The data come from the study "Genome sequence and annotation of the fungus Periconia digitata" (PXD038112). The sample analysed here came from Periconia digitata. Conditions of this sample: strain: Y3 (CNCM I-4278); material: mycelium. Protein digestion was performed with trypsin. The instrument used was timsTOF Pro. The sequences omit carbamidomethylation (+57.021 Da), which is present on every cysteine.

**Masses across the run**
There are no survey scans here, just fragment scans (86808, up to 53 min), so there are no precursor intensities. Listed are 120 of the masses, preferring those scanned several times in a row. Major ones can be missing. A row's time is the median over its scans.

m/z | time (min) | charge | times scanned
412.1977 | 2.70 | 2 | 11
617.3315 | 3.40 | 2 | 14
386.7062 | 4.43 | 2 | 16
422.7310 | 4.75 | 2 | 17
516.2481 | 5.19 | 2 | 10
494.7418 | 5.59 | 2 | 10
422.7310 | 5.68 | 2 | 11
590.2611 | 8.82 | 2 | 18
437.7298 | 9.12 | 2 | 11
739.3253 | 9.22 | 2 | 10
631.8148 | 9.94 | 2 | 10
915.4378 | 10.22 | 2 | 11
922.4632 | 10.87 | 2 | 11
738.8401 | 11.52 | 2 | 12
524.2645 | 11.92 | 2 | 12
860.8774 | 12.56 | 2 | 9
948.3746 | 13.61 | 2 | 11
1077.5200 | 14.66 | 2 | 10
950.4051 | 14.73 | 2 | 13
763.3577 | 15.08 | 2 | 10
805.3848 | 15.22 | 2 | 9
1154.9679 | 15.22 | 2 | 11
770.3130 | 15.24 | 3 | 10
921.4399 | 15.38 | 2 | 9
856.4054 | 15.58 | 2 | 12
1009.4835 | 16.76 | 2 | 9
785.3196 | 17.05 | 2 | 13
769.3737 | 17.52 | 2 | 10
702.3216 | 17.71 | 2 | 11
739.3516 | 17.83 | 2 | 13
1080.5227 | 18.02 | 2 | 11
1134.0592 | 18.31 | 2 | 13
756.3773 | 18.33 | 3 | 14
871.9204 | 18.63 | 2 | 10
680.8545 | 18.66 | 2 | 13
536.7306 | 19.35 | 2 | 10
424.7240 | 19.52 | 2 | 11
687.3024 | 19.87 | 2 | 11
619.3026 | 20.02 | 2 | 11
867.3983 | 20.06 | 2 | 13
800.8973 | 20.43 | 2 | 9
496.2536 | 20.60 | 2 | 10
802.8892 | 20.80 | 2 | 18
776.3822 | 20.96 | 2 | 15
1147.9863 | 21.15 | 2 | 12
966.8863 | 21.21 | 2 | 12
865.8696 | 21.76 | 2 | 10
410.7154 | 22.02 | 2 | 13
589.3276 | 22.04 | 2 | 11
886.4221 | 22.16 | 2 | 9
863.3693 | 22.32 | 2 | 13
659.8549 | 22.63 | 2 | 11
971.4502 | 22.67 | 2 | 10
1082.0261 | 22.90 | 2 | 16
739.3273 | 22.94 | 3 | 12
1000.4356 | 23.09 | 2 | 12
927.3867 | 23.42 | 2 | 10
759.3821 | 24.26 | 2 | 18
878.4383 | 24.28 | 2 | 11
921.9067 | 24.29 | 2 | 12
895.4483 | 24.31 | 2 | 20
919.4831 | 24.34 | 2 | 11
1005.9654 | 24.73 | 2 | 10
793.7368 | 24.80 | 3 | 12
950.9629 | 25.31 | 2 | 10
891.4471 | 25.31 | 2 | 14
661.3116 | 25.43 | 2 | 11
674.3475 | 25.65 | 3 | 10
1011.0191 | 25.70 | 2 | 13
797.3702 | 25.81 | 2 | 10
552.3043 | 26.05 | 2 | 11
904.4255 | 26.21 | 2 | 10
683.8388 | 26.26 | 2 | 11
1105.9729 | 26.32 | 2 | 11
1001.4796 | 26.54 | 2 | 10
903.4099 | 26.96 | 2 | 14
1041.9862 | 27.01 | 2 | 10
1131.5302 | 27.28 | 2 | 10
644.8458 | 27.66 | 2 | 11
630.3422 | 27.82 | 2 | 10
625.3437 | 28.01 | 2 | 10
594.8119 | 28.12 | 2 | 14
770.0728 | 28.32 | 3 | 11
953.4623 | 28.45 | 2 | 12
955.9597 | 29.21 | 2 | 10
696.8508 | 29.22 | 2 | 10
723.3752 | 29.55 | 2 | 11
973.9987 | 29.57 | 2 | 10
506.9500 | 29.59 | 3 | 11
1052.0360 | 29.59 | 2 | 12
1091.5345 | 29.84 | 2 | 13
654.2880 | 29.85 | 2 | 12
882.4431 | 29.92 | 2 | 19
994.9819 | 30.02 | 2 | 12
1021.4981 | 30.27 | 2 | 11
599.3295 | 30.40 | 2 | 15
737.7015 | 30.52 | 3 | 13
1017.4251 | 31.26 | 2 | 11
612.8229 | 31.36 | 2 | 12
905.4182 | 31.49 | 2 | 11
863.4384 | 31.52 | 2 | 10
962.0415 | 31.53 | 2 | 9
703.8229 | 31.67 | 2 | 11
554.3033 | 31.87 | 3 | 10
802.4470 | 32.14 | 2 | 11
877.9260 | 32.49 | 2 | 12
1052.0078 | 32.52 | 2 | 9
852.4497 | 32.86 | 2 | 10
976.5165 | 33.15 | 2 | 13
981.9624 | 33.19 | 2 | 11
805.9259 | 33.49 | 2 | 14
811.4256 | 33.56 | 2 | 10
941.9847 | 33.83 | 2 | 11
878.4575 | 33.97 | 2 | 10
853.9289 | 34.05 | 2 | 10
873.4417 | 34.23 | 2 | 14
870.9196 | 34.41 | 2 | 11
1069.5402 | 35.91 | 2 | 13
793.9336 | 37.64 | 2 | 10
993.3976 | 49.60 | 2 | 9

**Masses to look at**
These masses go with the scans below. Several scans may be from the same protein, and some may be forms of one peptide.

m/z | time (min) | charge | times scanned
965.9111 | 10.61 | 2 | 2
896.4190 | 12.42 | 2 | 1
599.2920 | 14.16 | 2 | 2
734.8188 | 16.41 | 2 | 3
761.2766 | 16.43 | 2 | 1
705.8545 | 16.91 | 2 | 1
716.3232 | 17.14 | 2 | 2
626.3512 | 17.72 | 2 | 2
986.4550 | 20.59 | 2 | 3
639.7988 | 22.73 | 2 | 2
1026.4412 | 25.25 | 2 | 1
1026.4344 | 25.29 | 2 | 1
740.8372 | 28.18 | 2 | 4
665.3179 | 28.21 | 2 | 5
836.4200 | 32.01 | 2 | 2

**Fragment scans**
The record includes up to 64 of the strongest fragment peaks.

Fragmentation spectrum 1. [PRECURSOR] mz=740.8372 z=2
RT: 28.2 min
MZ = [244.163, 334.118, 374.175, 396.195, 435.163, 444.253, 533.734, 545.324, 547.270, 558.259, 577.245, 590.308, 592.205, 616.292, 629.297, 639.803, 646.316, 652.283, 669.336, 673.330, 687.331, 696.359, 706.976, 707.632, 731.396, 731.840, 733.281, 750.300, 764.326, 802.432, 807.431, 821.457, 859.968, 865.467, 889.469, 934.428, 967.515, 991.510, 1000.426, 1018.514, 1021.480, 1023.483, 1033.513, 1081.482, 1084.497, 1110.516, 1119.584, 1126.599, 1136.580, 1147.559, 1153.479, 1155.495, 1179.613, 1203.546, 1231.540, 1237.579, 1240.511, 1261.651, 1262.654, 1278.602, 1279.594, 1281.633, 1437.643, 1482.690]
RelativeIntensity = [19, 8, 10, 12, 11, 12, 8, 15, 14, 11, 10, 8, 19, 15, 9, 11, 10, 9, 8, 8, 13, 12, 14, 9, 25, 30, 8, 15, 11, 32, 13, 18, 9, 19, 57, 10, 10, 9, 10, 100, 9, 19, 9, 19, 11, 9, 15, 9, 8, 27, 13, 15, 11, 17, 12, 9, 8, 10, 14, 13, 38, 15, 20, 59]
Candidate peptides:
  MAMEESAWTTVPK (secure)
Source protein: Uncharacterized protein (PDIGIT_LOCUS565, A0A9W4XD78)
Peak labels: {"244.163": "y2", "334.118": "b3", "545.324": "y5", "592.205": "b5", "639.803": "y11++", "731.396": "y6", "731.840": "p-H2O++", "802.432": "y7", "889.469": "y8", "1018.514": "y9", "1147.559": "y10", "1278.602": "y11"}

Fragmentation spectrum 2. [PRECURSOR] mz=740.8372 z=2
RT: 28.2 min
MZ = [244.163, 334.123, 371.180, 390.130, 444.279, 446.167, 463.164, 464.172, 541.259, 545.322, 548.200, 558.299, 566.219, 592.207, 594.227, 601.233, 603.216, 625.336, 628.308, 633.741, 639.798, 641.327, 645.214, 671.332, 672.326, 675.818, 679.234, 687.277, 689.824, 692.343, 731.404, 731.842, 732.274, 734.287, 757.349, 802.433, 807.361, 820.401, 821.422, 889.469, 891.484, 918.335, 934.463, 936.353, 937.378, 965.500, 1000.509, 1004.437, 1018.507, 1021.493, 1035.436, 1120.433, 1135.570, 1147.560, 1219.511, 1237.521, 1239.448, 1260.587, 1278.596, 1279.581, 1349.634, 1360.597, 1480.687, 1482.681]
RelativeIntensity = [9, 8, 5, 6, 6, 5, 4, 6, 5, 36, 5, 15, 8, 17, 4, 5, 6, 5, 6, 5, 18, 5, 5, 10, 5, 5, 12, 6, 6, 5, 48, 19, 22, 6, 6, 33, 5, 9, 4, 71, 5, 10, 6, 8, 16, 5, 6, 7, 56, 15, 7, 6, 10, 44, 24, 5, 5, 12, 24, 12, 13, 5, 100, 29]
The same precursor as scan 1 and at about the same time. Recurring here: scan 1's y5, y6, y7, y8, y9, y10, y11 and y11++.
Candidate peptides:
  MAMEESAWTTVPK (secure)
Source protein: Uncharacterized protein (PDIGIT_LOCUS565, A0A9W4XD78)
Peak labels: {"244.163": "y2", "334.123": "b3", "390.130": "MEE internal", "444.279": "y4", "463.164": "b4", "545.322": "y5", "592.207": "b5", "639.798": "y11++", "679.234": "b6", "731.404": "y6", "731.842": "p-H2O++", "732.274": "b7-H2O", "802.433": "y7", "889.469": "y8", "918.335": "b8-H2O", "936.353": "b8", "1000.509": "y9-H2O", "1018.507": "y9", "1120.433": "b10-H2O", "1147.560": "y10", "1219.511": "b11-H2O", "1237.521": "b11", "1260.587": "y11-H2O", "1278.596": "y11", "1349.634": "y12"}

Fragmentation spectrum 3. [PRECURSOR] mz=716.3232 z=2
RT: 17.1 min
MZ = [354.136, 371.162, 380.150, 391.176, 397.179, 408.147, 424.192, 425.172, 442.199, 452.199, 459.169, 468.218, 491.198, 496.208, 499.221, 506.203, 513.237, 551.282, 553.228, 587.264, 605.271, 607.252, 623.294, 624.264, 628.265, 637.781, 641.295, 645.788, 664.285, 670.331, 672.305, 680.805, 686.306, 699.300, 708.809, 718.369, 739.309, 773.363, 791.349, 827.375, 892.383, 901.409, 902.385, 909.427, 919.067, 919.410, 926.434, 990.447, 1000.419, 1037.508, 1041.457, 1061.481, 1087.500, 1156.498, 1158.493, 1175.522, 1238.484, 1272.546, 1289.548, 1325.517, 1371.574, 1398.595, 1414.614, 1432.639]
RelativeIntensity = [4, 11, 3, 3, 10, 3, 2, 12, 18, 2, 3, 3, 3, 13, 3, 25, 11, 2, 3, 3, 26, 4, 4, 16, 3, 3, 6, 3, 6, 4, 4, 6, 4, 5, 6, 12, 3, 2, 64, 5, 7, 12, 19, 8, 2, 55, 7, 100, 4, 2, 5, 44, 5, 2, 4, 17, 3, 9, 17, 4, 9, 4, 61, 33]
Candidate peptides:
  AANNAAQWVDDEK (secure)
Source protein: Uncharacterized protein (PDIGIT_LOCUS565, A0A9W4XD78)
Peak labels: {"354.136": "b4-NH3", "371.162": "b4", "391.176": "y3", "424.192": "b5-H2O", "425.172": "b5-NH3", "442.199": "b5", "459.169": "VDDE internal", "496.208": "b6-NH3", "506.203": "y4", "513.237": "b6", "587.264": "y5-H2O", "605.271": "y5", "623.294": "b7-H2O", "624.264": "b7-NH3", "641.295": "b7", "672.305": "y12-NH3++", "680.805": "y12++", "791.349": "y6", "827.375": "b8", "901.409": "y7-H2O", "902.385": "y7-NH3", "909.427": "b9-NH3", "919.410": "y7", "926.434": "b9", "990.447": "y8", "1041.457": "b10", "1061.481": "y9", "1156.498": "b11", "1158.493": "y10-NH3", "1175.522": "y10", "1272.546": "y11-NH3", "1289.548": "y11"}

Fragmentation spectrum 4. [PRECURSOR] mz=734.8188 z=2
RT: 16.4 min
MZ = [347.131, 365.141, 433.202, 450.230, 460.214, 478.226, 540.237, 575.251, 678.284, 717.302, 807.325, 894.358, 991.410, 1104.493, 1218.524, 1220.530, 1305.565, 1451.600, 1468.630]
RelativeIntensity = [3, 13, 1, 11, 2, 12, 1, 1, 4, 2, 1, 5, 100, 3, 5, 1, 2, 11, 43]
Candidate peptides:
  YSNLPSEEDQMR (secure)
Source protein: Uncharacterized protein (PDIGIT_LOCUS565, A0A9W4XD78)
Peak labels: {"347.131": "b3-H2O", "365.141": "b3", "450.230": "a4", "460.214": "b4-H2O", "478.226": "b4", "678.284": "y5", "807.325": "y6", "894.358": "y7", "991.410": "y8", "1104.493": "y9", "1218.524": "y10", "1305.565": "y11", "1468.630": "p"}

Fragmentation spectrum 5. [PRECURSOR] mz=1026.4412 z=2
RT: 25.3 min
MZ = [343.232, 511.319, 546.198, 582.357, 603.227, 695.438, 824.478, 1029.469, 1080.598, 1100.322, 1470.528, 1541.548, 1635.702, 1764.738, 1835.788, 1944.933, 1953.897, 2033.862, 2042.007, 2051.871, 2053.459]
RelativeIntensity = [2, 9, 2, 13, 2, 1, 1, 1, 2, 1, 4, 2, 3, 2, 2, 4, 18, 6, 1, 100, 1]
Candidate peptides:
  DTAEEGS[Phospho]DSGAQEIAPAPVK (uncertain)
  DTAEEGSDS[Phospho]GAQEIAPAPVK (uncertain)
Localization is not certain.
Source protein: Uncharacterized protein (PDIGIT_LOCUS565, A0A9W4XD78)
Peak labels (best match): {"343.232": "y3", "511.319": "y5", "546.198": "b5", "582.357": "y6", "603.227": "b6", "695.438": "y7", "824.478": "y8", "1080.598": "y11", "1100.322": "b11", "1470.528": "b14", "1541.548": "b15", "1635.702": "y16", "1764.738": "y17", "1835.788": "y18", "2051.871": "p"}

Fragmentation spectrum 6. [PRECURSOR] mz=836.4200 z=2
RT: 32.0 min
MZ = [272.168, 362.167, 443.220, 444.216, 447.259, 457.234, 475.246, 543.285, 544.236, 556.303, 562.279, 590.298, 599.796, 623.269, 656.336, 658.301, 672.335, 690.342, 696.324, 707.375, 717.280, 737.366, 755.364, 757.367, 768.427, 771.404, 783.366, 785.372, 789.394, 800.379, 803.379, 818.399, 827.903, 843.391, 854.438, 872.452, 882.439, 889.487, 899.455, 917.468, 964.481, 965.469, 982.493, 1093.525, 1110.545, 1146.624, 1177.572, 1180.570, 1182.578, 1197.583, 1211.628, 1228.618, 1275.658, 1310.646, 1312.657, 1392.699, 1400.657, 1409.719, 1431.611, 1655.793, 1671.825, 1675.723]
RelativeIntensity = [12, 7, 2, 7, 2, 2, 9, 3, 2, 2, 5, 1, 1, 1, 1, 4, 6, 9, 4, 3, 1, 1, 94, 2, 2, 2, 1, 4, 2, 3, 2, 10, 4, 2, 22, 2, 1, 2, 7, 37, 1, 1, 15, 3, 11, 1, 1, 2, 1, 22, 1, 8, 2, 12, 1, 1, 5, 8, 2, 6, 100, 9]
Candidate peptides:
  FDVLSQQVPDVGDPR (secure)
Source protein: Uncharacterized protein (PDIGIT_LOCUS565, A0A9W4XD78)
Peak labels: {"272.168": "y2", "362.167": "b3", "443.220": "SQQV internal", "444.216": "y4", "447.259": "a4", "457.234": "b4-H2O", "475.246": "b4", "543.285": "y5", "562.279": "b5", "590.298": "y11-H2O++", "658.301": "y6", "672.335": "b6-H2O", "690.342": "b6", "737.366": "y7-H2O", "755.364": "y7", "800.379": "b7-H2O", "818.399": "b7", "827.903": "p-NH3++", "854.438": "y8", "899.455": "b8-H2O", "917.468": "b8", "964.481": "y9-H2O", "965.469": "y9-NH3", "982.493": "y9", "1093.525": "y10-NH3", "1110.545": "y10", "1180.570": "y11-NH3", "1197.583": "y11", "1228.618": "b11", "1310.646": "y12", "1392.699": "y13-NH3", "1400.657": "b13", "1409.719": "y13", "1671.825": "p"}

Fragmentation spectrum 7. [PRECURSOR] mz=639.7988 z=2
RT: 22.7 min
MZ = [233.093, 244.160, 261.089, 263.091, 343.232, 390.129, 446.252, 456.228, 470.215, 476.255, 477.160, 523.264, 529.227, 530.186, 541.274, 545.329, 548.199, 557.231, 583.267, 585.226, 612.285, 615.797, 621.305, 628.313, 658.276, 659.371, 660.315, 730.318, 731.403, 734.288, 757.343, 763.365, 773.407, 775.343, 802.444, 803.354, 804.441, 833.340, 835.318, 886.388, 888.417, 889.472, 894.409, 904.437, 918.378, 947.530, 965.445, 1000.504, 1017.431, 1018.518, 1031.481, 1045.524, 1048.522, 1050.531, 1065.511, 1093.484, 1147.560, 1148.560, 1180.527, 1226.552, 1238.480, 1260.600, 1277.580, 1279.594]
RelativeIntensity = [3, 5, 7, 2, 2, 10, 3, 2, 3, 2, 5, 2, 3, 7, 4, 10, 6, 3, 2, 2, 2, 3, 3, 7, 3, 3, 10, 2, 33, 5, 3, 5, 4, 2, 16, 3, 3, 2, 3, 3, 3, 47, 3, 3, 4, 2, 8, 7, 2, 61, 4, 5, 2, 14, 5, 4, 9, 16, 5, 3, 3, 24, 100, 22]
Against scan 1, the neutral mass is about 202.08 Da lighter. The peaks in common include scan 1's y2, y5, y6, y7, y8, y9 and y10. Moved by the same mass: scan 1's b5 to 390.129 (b3 here).
Candidate peptides:
  MEESAWTTVPK (secure)
Source protein: Uncharacterized protein (PDIGIT_LOCUS565, A0A9W4XD78)
Peak labels: {"233.093": "a2", "244.160": "y2", "261.089": "b2", "343.232": "y3", "390.129": "b3", "477.160": "b4", "530.186": "b5-H2O", "545.329": "y5", "548.199": "b5", "731.403": "y6", "734.288": "b6", "802.444": "y7", "835.318": "b7", "889.472": "y8", "918.378": "b8-H2O", "1000.504": "y9-H2O", "1017.431": "b9-H2O", "1018.518": "y9", "1147.560": "y10"}

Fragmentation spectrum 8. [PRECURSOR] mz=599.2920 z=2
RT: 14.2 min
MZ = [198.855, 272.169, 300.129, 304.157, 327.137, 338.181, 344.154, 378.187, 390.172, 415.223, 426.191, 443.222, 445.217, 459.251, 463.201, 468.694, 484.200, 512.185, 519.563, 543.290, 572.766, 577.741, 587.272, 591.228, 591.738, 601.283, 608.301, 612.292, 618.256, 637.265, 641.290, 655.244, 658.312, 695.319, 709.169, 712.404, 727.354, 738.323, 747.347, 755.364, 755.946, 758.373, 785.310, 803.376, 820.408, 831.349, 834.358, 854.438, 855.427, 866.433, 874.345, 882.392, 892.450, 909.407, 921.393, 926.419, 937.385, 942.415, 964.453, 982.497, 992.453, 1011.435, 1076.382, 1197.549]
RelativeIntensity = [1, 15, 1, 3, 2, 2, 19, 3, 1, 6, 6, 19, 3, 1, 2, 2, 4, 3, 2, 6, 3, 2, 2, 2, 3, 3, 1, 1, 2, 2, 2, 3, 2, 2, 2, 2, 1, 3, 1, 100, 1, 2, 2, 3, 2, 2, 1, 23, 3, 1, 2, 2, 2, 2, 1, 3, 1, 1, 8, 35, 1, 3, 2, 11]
Against scan 6, the neutral mass is about 474.26 Da lighter. Recurring here: that scan's y2, y5, y6, y7, y8 and y9. Moved by the same mass: scan 6's b8 to 443.222 (b4 here), b13 to 926.419 (b9 here).
Candidate peptides:
  SQQVPDVGDPR (secure)
Source protein: Uncharacterized protein (PDIGIT_LOCUS565, A0A9W4XD78)
Peak labels: {"272.169": "y2", "344.154": "b3", "378.187": "y7++", "426.191": "b4-NH3", "443.222": "b4", "484.200": "PDVGD internal", "543.290": "y5", "641.290": "y6-NH3", "658.312": "y6", "755.364": "y7", "854.438": "y8", "909.407": "b9-NH3", "926.419": "b9", "982.497": "y9"}

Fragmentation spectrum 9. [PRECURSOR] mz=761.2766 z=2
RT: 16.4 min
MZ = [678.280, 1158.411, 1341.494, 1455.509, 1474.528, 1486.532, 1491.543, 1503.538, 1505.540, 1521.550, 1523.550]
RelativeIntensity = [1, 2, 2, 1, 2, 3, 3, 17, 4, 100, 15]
Candidate peptides:
  YSNLPSEEDQMR and an iron(III) ion in place of three protons (+52.911 Da), position not fixed by the fragments (uncertain)
Source protein: Uncharacterized protein (PDIGIT_LOCUS565, A0A9W4XD78), if the peptide is right
Peak labels: {"678.280": "y5", "1521.550": "p"}

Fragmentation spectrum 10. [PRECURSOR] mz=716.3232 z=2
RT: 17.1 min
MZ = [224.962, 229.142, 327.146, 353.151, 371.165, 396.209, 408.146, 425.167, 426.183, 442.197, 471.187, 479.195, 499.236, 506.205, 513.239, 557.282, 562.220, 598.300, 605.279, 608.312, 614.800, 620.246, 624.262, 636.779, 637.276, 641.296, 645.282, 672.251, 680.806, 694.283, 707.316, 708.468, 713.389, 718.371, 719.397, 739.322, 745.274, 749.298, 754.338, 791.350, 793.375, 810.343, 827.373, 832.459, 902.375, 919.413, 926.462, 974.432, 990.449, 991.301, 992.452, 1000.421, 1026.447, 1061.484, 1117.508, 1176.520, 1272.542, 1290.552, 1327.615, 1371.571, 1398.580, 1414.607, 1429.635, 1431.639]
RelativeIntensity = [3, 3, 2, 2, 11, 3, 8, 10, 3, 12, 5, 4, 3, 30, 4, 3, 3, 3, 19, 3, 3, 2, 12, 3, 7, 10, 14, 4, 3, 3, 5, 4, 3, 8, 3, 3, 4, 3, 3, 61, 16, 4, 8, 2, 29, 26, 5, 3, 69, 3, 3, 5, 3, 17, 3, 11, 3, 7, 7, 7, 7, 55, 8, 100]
Same precursor as scan 3 and at about the same time. Shared peaks include that scan's b8, y4, y5, y6, y7, y8, y9 and y12++.
Candidate peptides:
  AANNAAQWVDDEK (secure)
Source protein: Uncharacterized protein (PDIGIT_LOCUS565, A0A9W4XD78)
Peak labels: {"353.151": "b4-H2O", "371.165": "b4", "442.197": "b5", "506.205": "y4", "513.239": "b6", "605.279": "y5", "624.262": "b7-NH3", "636.779": "y11-NH3++", "641.296": "b7", "645.282": "y11++", "680.806": "y12++", "707.316": "p-H2O++", "791.350": "y6", "810.343": "b8-NH3", "827.373": "b8", "902.375": "y7-NH3", "919.413": "y7", "990.449": "y8", "1061.484": "y9", "1272.542": "y11-NH3", "1431.639": "p"}

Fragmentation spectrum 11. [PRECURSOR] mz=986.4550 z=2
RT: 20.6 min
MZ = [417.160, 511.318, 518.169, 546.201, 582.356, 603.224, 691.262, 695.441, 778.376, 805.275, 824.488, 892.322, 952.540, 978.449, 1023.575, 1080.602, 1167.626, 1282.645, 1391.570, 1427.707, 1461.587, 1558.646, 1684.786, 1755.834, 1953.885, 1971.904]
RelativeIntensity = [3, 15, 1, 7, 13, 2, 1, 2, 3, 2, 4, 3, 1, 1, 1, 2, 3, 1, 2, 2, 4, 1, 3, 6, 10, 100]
Candidate peptides:
  DTAEEGSDSGAQEIAPAPVK (secure)
Source protein: Uncharacterized protein (PDIGIT_LOCUS565, A0A9W4XD78)
Peak labels: {"417.160": "b4", "511.318": "y5", "546.201": "b5", "582.356": "y6", "603.224": "b6", "695.441": "y7", "778.376": "y16++", "805.275": "b8", "824.488": "y8", "892.322": "b9", "952.540": "y9", "1023.575": "y10", "1080.602": "y11", "1167.626": "y12", "1282.645": "y13", "1461.587": "b15", "1558.646": "b16", "1684.786": "y17", "1755.834": "y18", "1971.904": "p"}

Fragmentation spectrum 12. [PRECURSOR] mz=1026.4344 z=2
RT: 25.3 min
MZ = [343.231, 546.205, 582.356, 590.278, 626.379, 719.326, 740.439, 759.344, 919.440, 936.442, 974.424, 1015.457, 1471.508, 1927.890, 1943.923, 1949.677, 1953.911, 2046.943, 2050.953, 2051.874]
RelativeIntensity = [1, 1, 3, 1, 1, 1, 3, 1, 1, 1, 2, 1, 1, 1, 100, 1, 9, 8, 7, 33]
Candidate peptides:
  DTAEEGSDS[Phospho]GAQEIAPAPVK (outside chance)
  DTAEEGS[Phospho]DSGAQEIAPAPVK (outside chance)
Localization is not certain.
Source protein: Uncharacterized protein (PDIGIT_LOCUS565, A0A9W4XD78), if the peptide is right
Peak labels (best match): {"343.231": "y3", "546.205": "b5", "582.356": "y6", "2051.874": "p"}

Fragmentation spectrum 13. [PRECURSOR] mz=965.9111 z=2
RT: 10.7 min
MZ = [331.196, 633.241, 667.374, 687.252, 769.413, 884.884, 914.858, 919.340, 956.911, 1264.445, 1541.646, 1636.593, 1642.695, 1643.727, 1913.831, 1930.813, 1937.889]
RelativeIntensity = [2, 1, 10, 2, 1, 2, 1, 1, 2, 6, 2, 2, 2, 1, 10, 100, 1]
Candidate peptides:
  SSNTGADADDDNTPPAASPK (probable)
Source protein: Uncharacterized protein (PDIGIT_LOCUS565, A0A9W4XD78)
Peak labels: {"331.196": "y3", "633.241": "b7", "667.374": "y7", "687.252": "b8-NH3", "956.911": "p-H2O++", "1264.445": "b13", "1541.646": "y16", "1642.695": "y17", "1930.813": "p"}

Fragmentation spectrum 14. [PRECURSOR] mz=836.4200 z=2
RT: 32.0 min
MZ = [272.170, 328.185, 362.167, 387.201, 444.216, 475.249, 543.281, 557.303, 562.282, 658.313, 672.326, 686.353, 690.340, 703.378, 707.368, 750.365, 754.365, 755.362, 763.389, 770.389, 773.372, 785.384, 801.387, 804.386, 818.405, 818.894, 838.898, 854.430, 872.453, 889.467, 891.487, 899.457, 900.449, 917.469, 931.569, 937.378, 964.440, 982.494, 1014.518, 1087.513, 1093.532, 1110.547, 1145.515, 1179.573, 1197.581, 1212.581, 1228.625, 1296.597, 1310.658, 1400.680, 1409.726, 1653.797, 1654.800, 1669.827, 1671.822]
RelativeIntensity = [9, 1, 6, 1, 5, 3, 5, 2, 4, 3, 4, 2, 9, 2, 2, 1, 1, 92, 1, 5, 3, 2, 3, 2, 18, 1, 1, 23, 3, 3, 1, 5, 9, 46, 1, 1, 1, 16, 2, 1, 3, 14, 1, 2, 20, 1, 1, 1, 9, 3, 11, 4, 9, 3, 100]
Same precursor as scan 6 and at about the same time. Shared peaks include scan 6's y6, y7, y8, y9, y10, y11, y12 and y13.
Candidate peptides:
  FDVLSQQVPDVGDPR (secure)
Source protein: Uncharacterized protein (PDIGIT_LOCUS565, A0A9W4XD78)
Peak labels: {"272.170": "y2", "328.185": "DVL internal", "362.167": "b3", "387.201": "y3", "444.216": "y4", "475.249": "b4", "543.281": "y5", "562.282": "b5", "658.313": "y6", "672.326": "b6-H2O", "690.340": "b6", "754.365": "y14-NH3++", "755.362": "y7", "801.387": "b7-NH3", "818.405": "b7", "854.430": "y8", "889.467": "a8", "899.457": "b8-H2O", "900.449": "b8-NH3", "917.469": "b8", "982.494": "y9", "1014.518": "b9", "1093.532": "y10-NH3", "1110.547": "y10", "1179.573": "y11-H2O", "1197.581": "y11", "1228.625": "b11", "1310.658": "y12", "1400.680": "b13", "1409.726": "y13", "1671.822": "p"}

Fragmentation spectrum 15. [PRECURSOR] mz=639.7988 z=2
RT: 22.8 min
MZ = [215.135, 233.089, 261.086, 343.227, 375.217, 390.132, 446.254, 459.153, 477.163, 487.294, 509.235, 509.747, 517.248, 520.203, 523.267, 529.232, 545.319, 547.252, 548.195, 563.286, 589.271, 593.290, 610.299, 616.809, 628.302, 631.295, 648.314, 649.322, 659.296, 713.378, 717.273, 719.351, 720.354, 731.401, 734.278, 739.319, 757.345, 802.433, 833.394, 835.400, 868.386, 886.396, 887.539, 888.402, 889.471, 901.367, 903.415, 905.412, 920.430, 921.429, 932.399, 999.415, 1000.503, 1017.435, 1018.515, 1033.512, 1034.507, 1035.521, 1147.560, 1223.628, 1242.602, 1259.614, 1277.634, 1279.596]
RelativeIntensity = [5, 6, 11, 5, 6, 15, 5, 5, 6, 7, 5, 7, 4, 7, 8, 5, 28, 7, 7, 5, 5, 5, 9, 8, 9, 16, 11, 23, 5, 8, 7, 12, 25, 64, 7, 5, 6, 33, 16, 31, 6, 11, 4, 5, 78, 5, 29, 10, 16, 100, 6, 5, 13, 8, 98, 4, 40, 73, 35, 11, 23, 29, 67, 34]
Same precursor as scan 7 and at about the same time. Shared peaks include scan 7's b6, y3, y5, y6, y7, y8, y9 and y10.
Candidate peptides:
  MEESAWTTVPK (secure)
Source protein: Uncharacterized protein (PDIGIT_LOCUS565, A0A9W4XD78)
Peak labels: {"233.089": "a2", "261.086": "b2", "343.227": "y3", "390.132": "b3", "459.153": "b4-H2O", "477.163": "b4", "520.203": "a5", "545.319": "y5", "548.195": "b5", "631.295": "p-NH3++", "731.401": "y6", "734.278": "b6", "802.433": "y7", "889.471": "y8", "1000.503": "y9-H2O", "1017.435": "b9-H2O", "1018.515": "y9", "1147.560": "y10"}

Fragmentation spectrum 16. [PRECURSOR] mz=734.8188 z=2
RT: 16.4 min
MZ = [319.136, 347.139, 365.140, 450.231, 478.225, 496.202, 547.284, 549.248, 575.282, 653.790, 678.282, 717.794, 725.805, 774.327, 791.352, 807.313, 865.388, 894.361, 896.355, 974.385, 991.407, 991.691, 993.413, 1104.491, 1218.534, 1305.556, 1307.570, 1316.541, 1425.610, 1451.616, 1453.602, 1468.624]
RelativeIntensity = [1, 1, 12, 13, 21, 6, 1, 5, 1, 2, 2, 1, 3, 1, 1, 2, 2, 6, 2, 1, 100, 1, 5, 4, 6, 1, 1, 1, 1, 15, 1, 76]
Same precursor as scan 4 and at about the same time. The peaks in common include scan 4's b4, y5, y6, y7, y8, y9, y10 and y11.
Candidate peptides:
  YSNLPSEEDQMR (secure)
Source protein: Uncharacterized protein (PDIGIT_LOCUS565, A0A9W4XD78)
Peak labels: {"347.139": "b3-H2O", "365.140": "b3", "450.231": "a4", "478.225": "b4", "496.202": "y8++", "547.284": "a5", "549.248": "y4", "575.282": "b5", "678.282": "y5", "725.805": "p-H2O++", "774.327": "b7-NH3", "791.352": "b7", "807.313": "y6", "894.361": "y7", "974.385": "y8-NH3", "991.407": "y8", "1104.491": "y9", "1218.534": "y10", "1305.556": "y11", "1468.624": "p"}

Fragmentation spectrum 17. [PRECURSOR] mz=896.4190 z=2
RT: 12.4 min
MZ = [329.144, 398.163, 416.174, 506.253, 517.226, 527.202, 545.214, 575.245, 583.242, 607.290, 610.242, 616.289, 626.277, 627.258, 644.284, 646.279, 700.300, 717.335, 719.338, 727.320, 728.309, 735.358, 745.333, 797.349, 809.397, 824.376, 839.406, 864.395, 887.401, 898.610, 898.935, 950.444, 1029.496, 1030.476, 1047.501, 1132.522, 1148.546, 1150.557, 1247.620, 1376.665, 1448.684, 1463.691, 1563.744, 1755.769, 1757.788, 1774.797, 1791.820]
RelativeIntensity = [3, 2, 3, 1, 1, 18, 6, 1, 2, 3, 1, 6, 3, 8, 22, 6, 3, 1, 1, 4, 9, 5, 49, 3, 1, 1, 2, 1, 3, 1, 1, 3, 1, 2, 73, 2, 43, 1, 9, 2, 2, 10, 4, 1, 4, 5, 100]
Candidate peptides:
  DNVSEVTPSQGATNGSTK (probable)
Source protein: Uncharacterized protein (PDIGIT_LOCUS565, A0A9W4XD78)
Peak labels: {"329.144": "b3", "398.163": "b4-H2O", "416.174": "b4", "506.253": "y5", "527.202": "b5-H2O", "545.214": "b5", "616.289": "a6", "626.277": "b6-H2O", "627.258": "b6-NH3", "644.284": "b6", "717.335": "a7", "727.320": "b7-H2O", "728.309": "b7-NH3", "735.358": "y8", "745.333": "b7", "824.376": "b8-H2O", "887.401": "p-H2O++", "950.444": "y10", "1029.496": "y11-H2O", "1030.476": "y11-NH3", "1047.501": "y11", "1148.546": "y12", "1247.620": "y13", "1376.665": "y14", "1463.691": "y15", "1791.820": "p"}

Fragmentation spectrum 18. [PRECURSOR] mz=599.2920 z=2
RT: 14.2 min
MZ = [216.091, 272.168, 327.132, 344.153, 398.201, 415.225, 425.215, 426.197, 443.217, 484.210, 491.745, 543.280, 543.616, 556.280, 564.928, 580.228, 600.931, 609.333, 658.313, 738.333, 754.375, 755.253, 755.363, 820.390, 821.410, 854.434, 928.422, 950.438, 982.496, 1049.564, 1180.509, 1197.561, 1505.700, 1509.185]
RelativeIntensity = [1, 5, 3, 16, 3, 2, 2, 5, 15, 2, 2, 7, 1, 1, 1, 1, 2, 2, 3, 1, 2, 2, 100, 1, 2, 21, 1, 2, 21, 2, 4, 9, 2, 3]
Same precursor as scan 8 and at about the same time. The peaks in common include scan 8's b3, b4, y2, y5, y6, y7, y8 and y9.
Candidate peptides:
  SQQVPDVGDPR (secure)
Source protein: Uncharacterized protein (PDIGIT_LOCUS565, A0A9W4XD78)
Peak labels: {"272.168": "y2", "327.132": "b3-NH3", "344.153": "b3", "415.225": "a4", "425.215": "b4-H2O", "426.197": "b4-NH3", "443.217": "b4", "491.745": "y9++", "543.280": "y5", "658.313": "y6", "738.333": "y7-NH3", "754.375": "b7", "755.363": "y7", "854.434": "y8", "982.496": "y9"}

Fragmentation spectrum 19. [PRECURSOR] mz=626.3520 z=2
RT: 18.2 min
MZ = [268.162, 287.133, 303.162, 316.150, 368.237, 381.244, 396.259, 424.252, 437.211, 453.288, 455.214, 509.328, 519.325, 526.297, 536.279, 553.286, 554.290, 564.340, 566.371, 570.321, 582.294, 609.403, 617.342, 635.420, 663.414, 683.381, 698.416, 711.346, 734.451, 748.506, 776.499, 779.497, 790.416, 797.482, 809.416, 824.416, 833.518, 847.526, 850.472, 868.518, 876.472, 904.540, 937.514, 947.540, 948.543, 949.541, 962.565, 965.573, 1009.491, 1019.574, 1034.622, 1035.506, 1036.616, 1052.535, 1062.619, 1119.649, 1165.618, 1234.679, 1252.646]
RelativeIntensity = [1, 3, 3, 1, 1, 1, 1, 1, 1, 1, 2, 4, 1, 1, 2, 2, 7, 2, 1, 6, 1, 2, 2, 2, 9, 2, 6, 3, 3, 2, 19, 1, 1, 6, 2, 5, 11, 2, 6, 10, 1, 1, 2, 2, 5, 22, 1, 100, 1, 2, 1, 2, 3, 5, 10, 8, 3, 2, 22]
Candidate peptides:
  SGAAPAVKPAVIGN (secure)
Source protein: Uncharacterized protein (PDIGIT_LOCUS565, A0A9W4XD78)
Peak labels: {"268.162": "PAV internal", "287.133": "b4", "303.162": "y3", "381.244": "PAVI internal", "396.259": "PAVK internal", "437.211": "b6-H2O", "526.297": "a7", "536.279": "b7-H2O", "554.290": "b7", "570.321": "y6", "617.342": "p-H2O++", "698.416": "y7", "797.482": "y8", "850.472": "b10", "868.518": "y9", "948.543": "y10-NH3", "949.541": "b11", "965.573": "y10", "1019.574": "y11-NH3", "1034.622": "a12", "1036.616": "y11", "1062.619": "b12", "1119.649": "b13"}

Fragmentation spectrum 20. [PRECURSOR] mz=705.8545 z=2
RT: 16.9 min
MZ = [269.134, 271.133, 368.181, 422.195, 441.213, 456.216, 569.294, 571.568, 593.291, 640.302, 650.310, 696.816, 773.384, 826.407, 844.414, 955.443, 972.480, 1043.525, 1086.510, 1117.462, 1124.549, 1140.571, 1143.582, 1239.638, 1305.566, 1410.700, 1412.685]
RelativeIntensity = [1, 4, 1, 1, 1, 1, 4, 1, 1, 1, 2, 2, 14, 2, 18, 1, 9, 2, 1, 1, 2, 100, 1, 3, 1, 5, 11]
Candidate peptides:
  NGVPAQAPASNAWK (probable)
Source protein: Uncharacterized protein (PDIGIT_LOCUS565, A0A9W4XD78)
Peak labels: {"422.195": "b5-NH3", "773.384": "y7", "826.407": "y8-H2O", "844.414": "y8", "972.480": "y9", "1043.525": "y10", "1140.571": "y11", "1239.638": "y12", "1410.700": "p"}

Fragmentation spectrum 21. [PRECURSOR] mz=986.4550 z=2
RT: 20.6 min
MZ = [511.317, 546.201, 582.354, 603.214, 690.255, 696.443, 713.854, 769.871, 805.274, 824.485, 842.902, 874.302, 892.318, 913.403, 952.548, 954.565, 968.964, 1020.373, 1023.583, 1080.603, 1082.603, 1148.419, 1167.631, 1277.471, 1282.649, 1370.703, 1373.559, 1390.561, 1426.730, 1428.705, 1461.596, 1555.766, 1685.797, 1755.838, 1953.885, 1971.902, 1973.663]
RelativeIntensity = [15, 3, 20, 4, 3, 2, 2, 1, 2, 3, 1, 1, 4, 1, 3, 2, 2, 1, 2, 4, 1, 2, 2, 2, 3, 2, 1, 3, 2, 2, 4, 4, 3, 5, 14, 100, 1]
Same precursor as scan 11 and at about the same time. Shared peaks include scan 11's y6, y8, y9, y10, y11, y12, y13 and y18.
Candidate peptides:
  DTAEEGSDSGAQEIAPAPVK (secure)
Source protein: Uncharacterized protein (PDIGIT_LOCUS565, A0A9W4XD78)
Peak labels: {"511.317": "y5", "546.201": "b5", "582.354": "y6", "603.214": "b6", "690.255": "b7", "713.854": "y15++", "769.871": "y16-NH3++", "805.274": "b8", "824.485": "y8", "842.902": "y17++", "874.302": "b9-H2O", "892.318": "b9", "952.548": "y9", "1020.373": "b11", "1023.583": "y10", "1080.603": "y11", "1148.419": "b12", "1167.631": "y12", "1277.471": "b13", "1282.649": "y13", "1373.559": "b14-NH3", "1390.561": "b14", "1426.730": "y15", "1461.596": "b15", "1555.766": "y16", "1755.838": "y18", "1971.902": "p"}

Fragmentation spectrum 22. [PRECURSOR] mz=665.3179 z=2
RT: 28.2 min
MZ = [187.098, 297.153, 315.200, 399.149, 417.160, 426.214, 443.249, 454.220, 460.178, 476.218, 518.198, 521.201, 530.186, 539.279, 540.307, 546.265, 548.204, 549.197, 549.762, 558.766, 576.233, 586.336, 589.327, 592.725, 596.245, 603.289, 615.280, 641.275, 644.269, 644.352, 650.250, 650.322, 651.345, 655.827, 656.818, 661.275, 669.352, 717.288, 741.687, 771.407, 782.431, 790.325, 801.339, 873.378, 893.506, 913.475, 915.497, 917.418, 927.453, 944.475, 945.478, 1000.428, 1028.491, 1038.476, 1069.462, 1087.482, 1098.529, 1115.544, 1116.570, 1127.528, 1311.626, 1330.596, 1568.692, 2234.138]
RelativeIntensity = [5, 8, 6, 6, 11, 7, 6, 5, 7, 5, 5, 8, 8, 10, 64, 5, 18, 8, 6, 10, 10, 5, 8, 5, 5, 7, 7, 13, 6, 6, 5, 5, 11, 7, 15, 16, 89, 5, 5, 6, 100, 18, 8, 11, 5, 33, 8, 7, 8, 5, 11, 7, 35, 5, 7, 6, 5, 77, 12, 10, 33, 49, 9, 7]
Candidate peptides:
  DVSDMLEPQAPK (secure)
Source protein: Uncharacterized protein (PDIGIT_LOCUS565, A0A9W4XD78)
Peak labels: {"297.153": "PQA internal", "315.200": "y3", "399.149": "b4-H2O", "417.160": "b4", "530.186": "b5-H2O", "540.307": "y5", "548.204": "b5", "549.762": "y10-NH3++", "651.345": "y6-H2O", "656.818": "p-NH3++", "661.275": "b6", "669.352": "y6", "782.431": "y7", "790.325": "b7", "913.475": "y8", "1028.491": "y9", "1069.462": "b10-NH3", "1098.529": "y10-NH3", "1115.544": "y10"}

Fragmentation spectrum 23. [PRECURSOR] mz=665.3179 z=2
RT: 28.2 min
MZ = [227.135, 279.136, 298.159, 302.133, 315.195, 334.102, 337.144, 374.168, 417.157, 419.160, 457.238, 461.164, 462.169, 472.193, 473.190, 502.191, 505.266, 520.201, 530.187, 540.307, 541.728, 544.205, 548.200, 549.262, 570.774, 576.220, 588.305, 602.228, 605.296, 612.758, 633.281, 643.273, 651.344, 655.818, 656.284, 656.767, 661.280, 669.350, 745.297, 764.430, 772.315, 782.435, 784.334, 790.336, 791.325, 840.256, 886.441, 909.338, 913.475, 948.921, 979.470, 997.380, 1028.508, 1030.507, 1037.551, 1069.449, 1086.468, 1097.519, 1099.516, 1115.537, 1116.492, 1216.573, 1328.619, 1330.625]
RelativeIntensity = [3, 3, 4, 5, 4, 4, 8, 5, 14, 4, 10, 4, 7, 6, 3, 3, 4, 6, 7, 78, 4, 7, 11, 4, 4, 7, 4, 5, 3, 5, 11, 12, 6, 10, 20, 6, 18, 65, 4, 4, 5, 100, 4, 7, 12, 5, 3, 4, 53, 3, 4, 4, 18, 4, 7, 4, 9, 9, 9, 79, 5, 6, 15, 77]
The same precursor as scan 22 and at about the same time. The peaks in common include that scan's b7, y3, y5, y6, y7, y8, y9 and y10.
Candidate peptides:
  DVSDMLEPQAPK (secure)
Source protein: Uncharacterized protein (PDIGIT_LOCUS565, A0A9W4XD78)
Peak labels: {"227.135": "y2-NH3", "302.133": "b3", "315.195": "y3", "334.102": "SDM internal", "417.157": "b4", "457.238": "y8++", "520.201": "a5", "530.187": "b5-H2O", "540.307": "y5", "548.200": "b5", "549.262": "y10-H2O++", "643.273": "b6-H2O", "651.344": "y6-H2O", "661.280": "b6", "669.350": "y6", "764.430": "y7-H2O", "772.315": "b7-H2O", "782.435": "y7", "790.336": "b7", "913.475": "y8", "1028.508": "y9", "1069.449": "b10-NH3", "1086.468": "b10", "1097.519": "y10-H2O", "1115.537": "y10"}

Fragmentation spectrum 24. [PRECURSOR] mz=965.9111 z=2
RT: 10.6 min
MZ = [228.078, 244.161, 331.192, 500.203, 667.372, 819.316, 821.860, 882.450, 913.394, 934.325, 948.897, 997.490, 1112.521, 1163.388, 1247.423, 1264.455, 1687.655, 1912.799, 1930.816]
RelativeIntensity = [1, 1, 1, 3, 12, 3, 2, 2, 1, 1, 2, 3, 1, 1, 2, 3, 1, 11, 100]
Same precursor as scan 13 and at about the same time. Shared peaks include scan 13's b13, y3 and y7.
Candidate peptides:
  SSNTGADADDDNTPPAASPK (probable)
Source protein: Uncharacterized protein (PDIGIT_LOCUS565, A0A9W4XD78)
Peak labels: {"244.161": "y2", "331.192": "y3", "500.203": "b6-H2O", "667.372": "y7", "819.316": "b9", "821.860": "y17++", "882.450": "y9", "913.394": "y19-H2O++", "934.325": "b10", "997.490": "y10", "1112.521": "y11", "1163.388": "b12", "1247.423": "b13-NH3", "1264.455": "b13", "1687.655": "b18", "1930.816": "p"}

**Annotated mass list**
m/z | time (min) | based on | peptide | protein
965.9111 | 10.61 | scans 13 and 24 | SSNTGADADDDNTPPAASPK | Uncharacterized protein (A0A9W4XD78)
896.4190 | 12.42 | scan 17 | DNVSEVTPSQGATNGSTK | Uncharacterized protein (A0A9W4XD78)
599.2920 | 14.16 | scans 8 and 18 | SQQVPDVGDPR | Uncharacterized protein (A0A9W4XD78)
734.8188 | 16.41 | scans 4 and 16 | YSNLPSEEDQMR | Uncharacterized protein (A0A9W4XD78)
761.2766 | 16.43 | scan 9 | YSNLPSEEDQMR with an iron(III) ion in place of three protons (+52.911 Da); the site is not settled (only a guess) | Uncharacterized protein (A0A9W4XD78), if the peptide is right
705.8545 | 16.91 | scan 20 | NGVPAQAPASNAWK | Uncharacterized protein (A0A9W4XD78)
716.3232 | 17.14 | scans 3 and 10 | AANNAAQWVDDEK | Uncharacterized protein (A0A9W4XD78)
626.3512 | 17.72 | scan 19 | SGAAPAVKPAVIGN | Uncharacterized protein (A0A9W4XD78)
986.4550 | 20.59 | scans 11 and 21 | DTAEEGSDSGAQEIAPAPVK | Uncharacterized protein (A0A9W4XD78)
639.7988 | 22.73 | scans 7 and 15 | MEESAWTTVPK | Uncharacterized protein (A0A9W4XD78)
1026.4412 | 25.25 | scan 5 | DTAEEGS[Phospho]DSGAQEIAPAPVK (site uncertain) | Uncharacterized protein (A0A9W4XD78)
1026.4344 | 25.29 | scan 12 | DTAEEGSDS[Phospho]GAQEIAPAPVK (only a guess) | Uncharacterized protein (A0A9W4XD78), if the peptide is right
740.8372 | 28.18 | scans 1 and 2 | MAMEESAWTTVPK | Uncharacterized protein (A0A9W4XD78)
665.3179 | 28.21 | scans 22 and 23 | DVSDMLEPQAPK | Uncharacterized protein (A0A9W4XD78)
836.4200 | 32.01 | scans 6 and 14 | FDVLSQQVPDVGDPR | Uncharacterized protein (A0A9W4XD78)

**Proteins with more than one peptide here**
- Scans 1, 2, 3, 4, 5, 6, 7, 8, 10, 11, 13, 14, 15, 16, 17, 18, 19, 20, 21, 22, 23 and 24: 12 peptides of Uncharacterized protein (PDIGIT_LOCUS565, A0A9W4XD78). These scans cover residues 37-49, 87-106, 113-124, 197-224, 231-273, 282-301 and 322-336 of its 343 residues. Scans 9 and 12 may belong here too.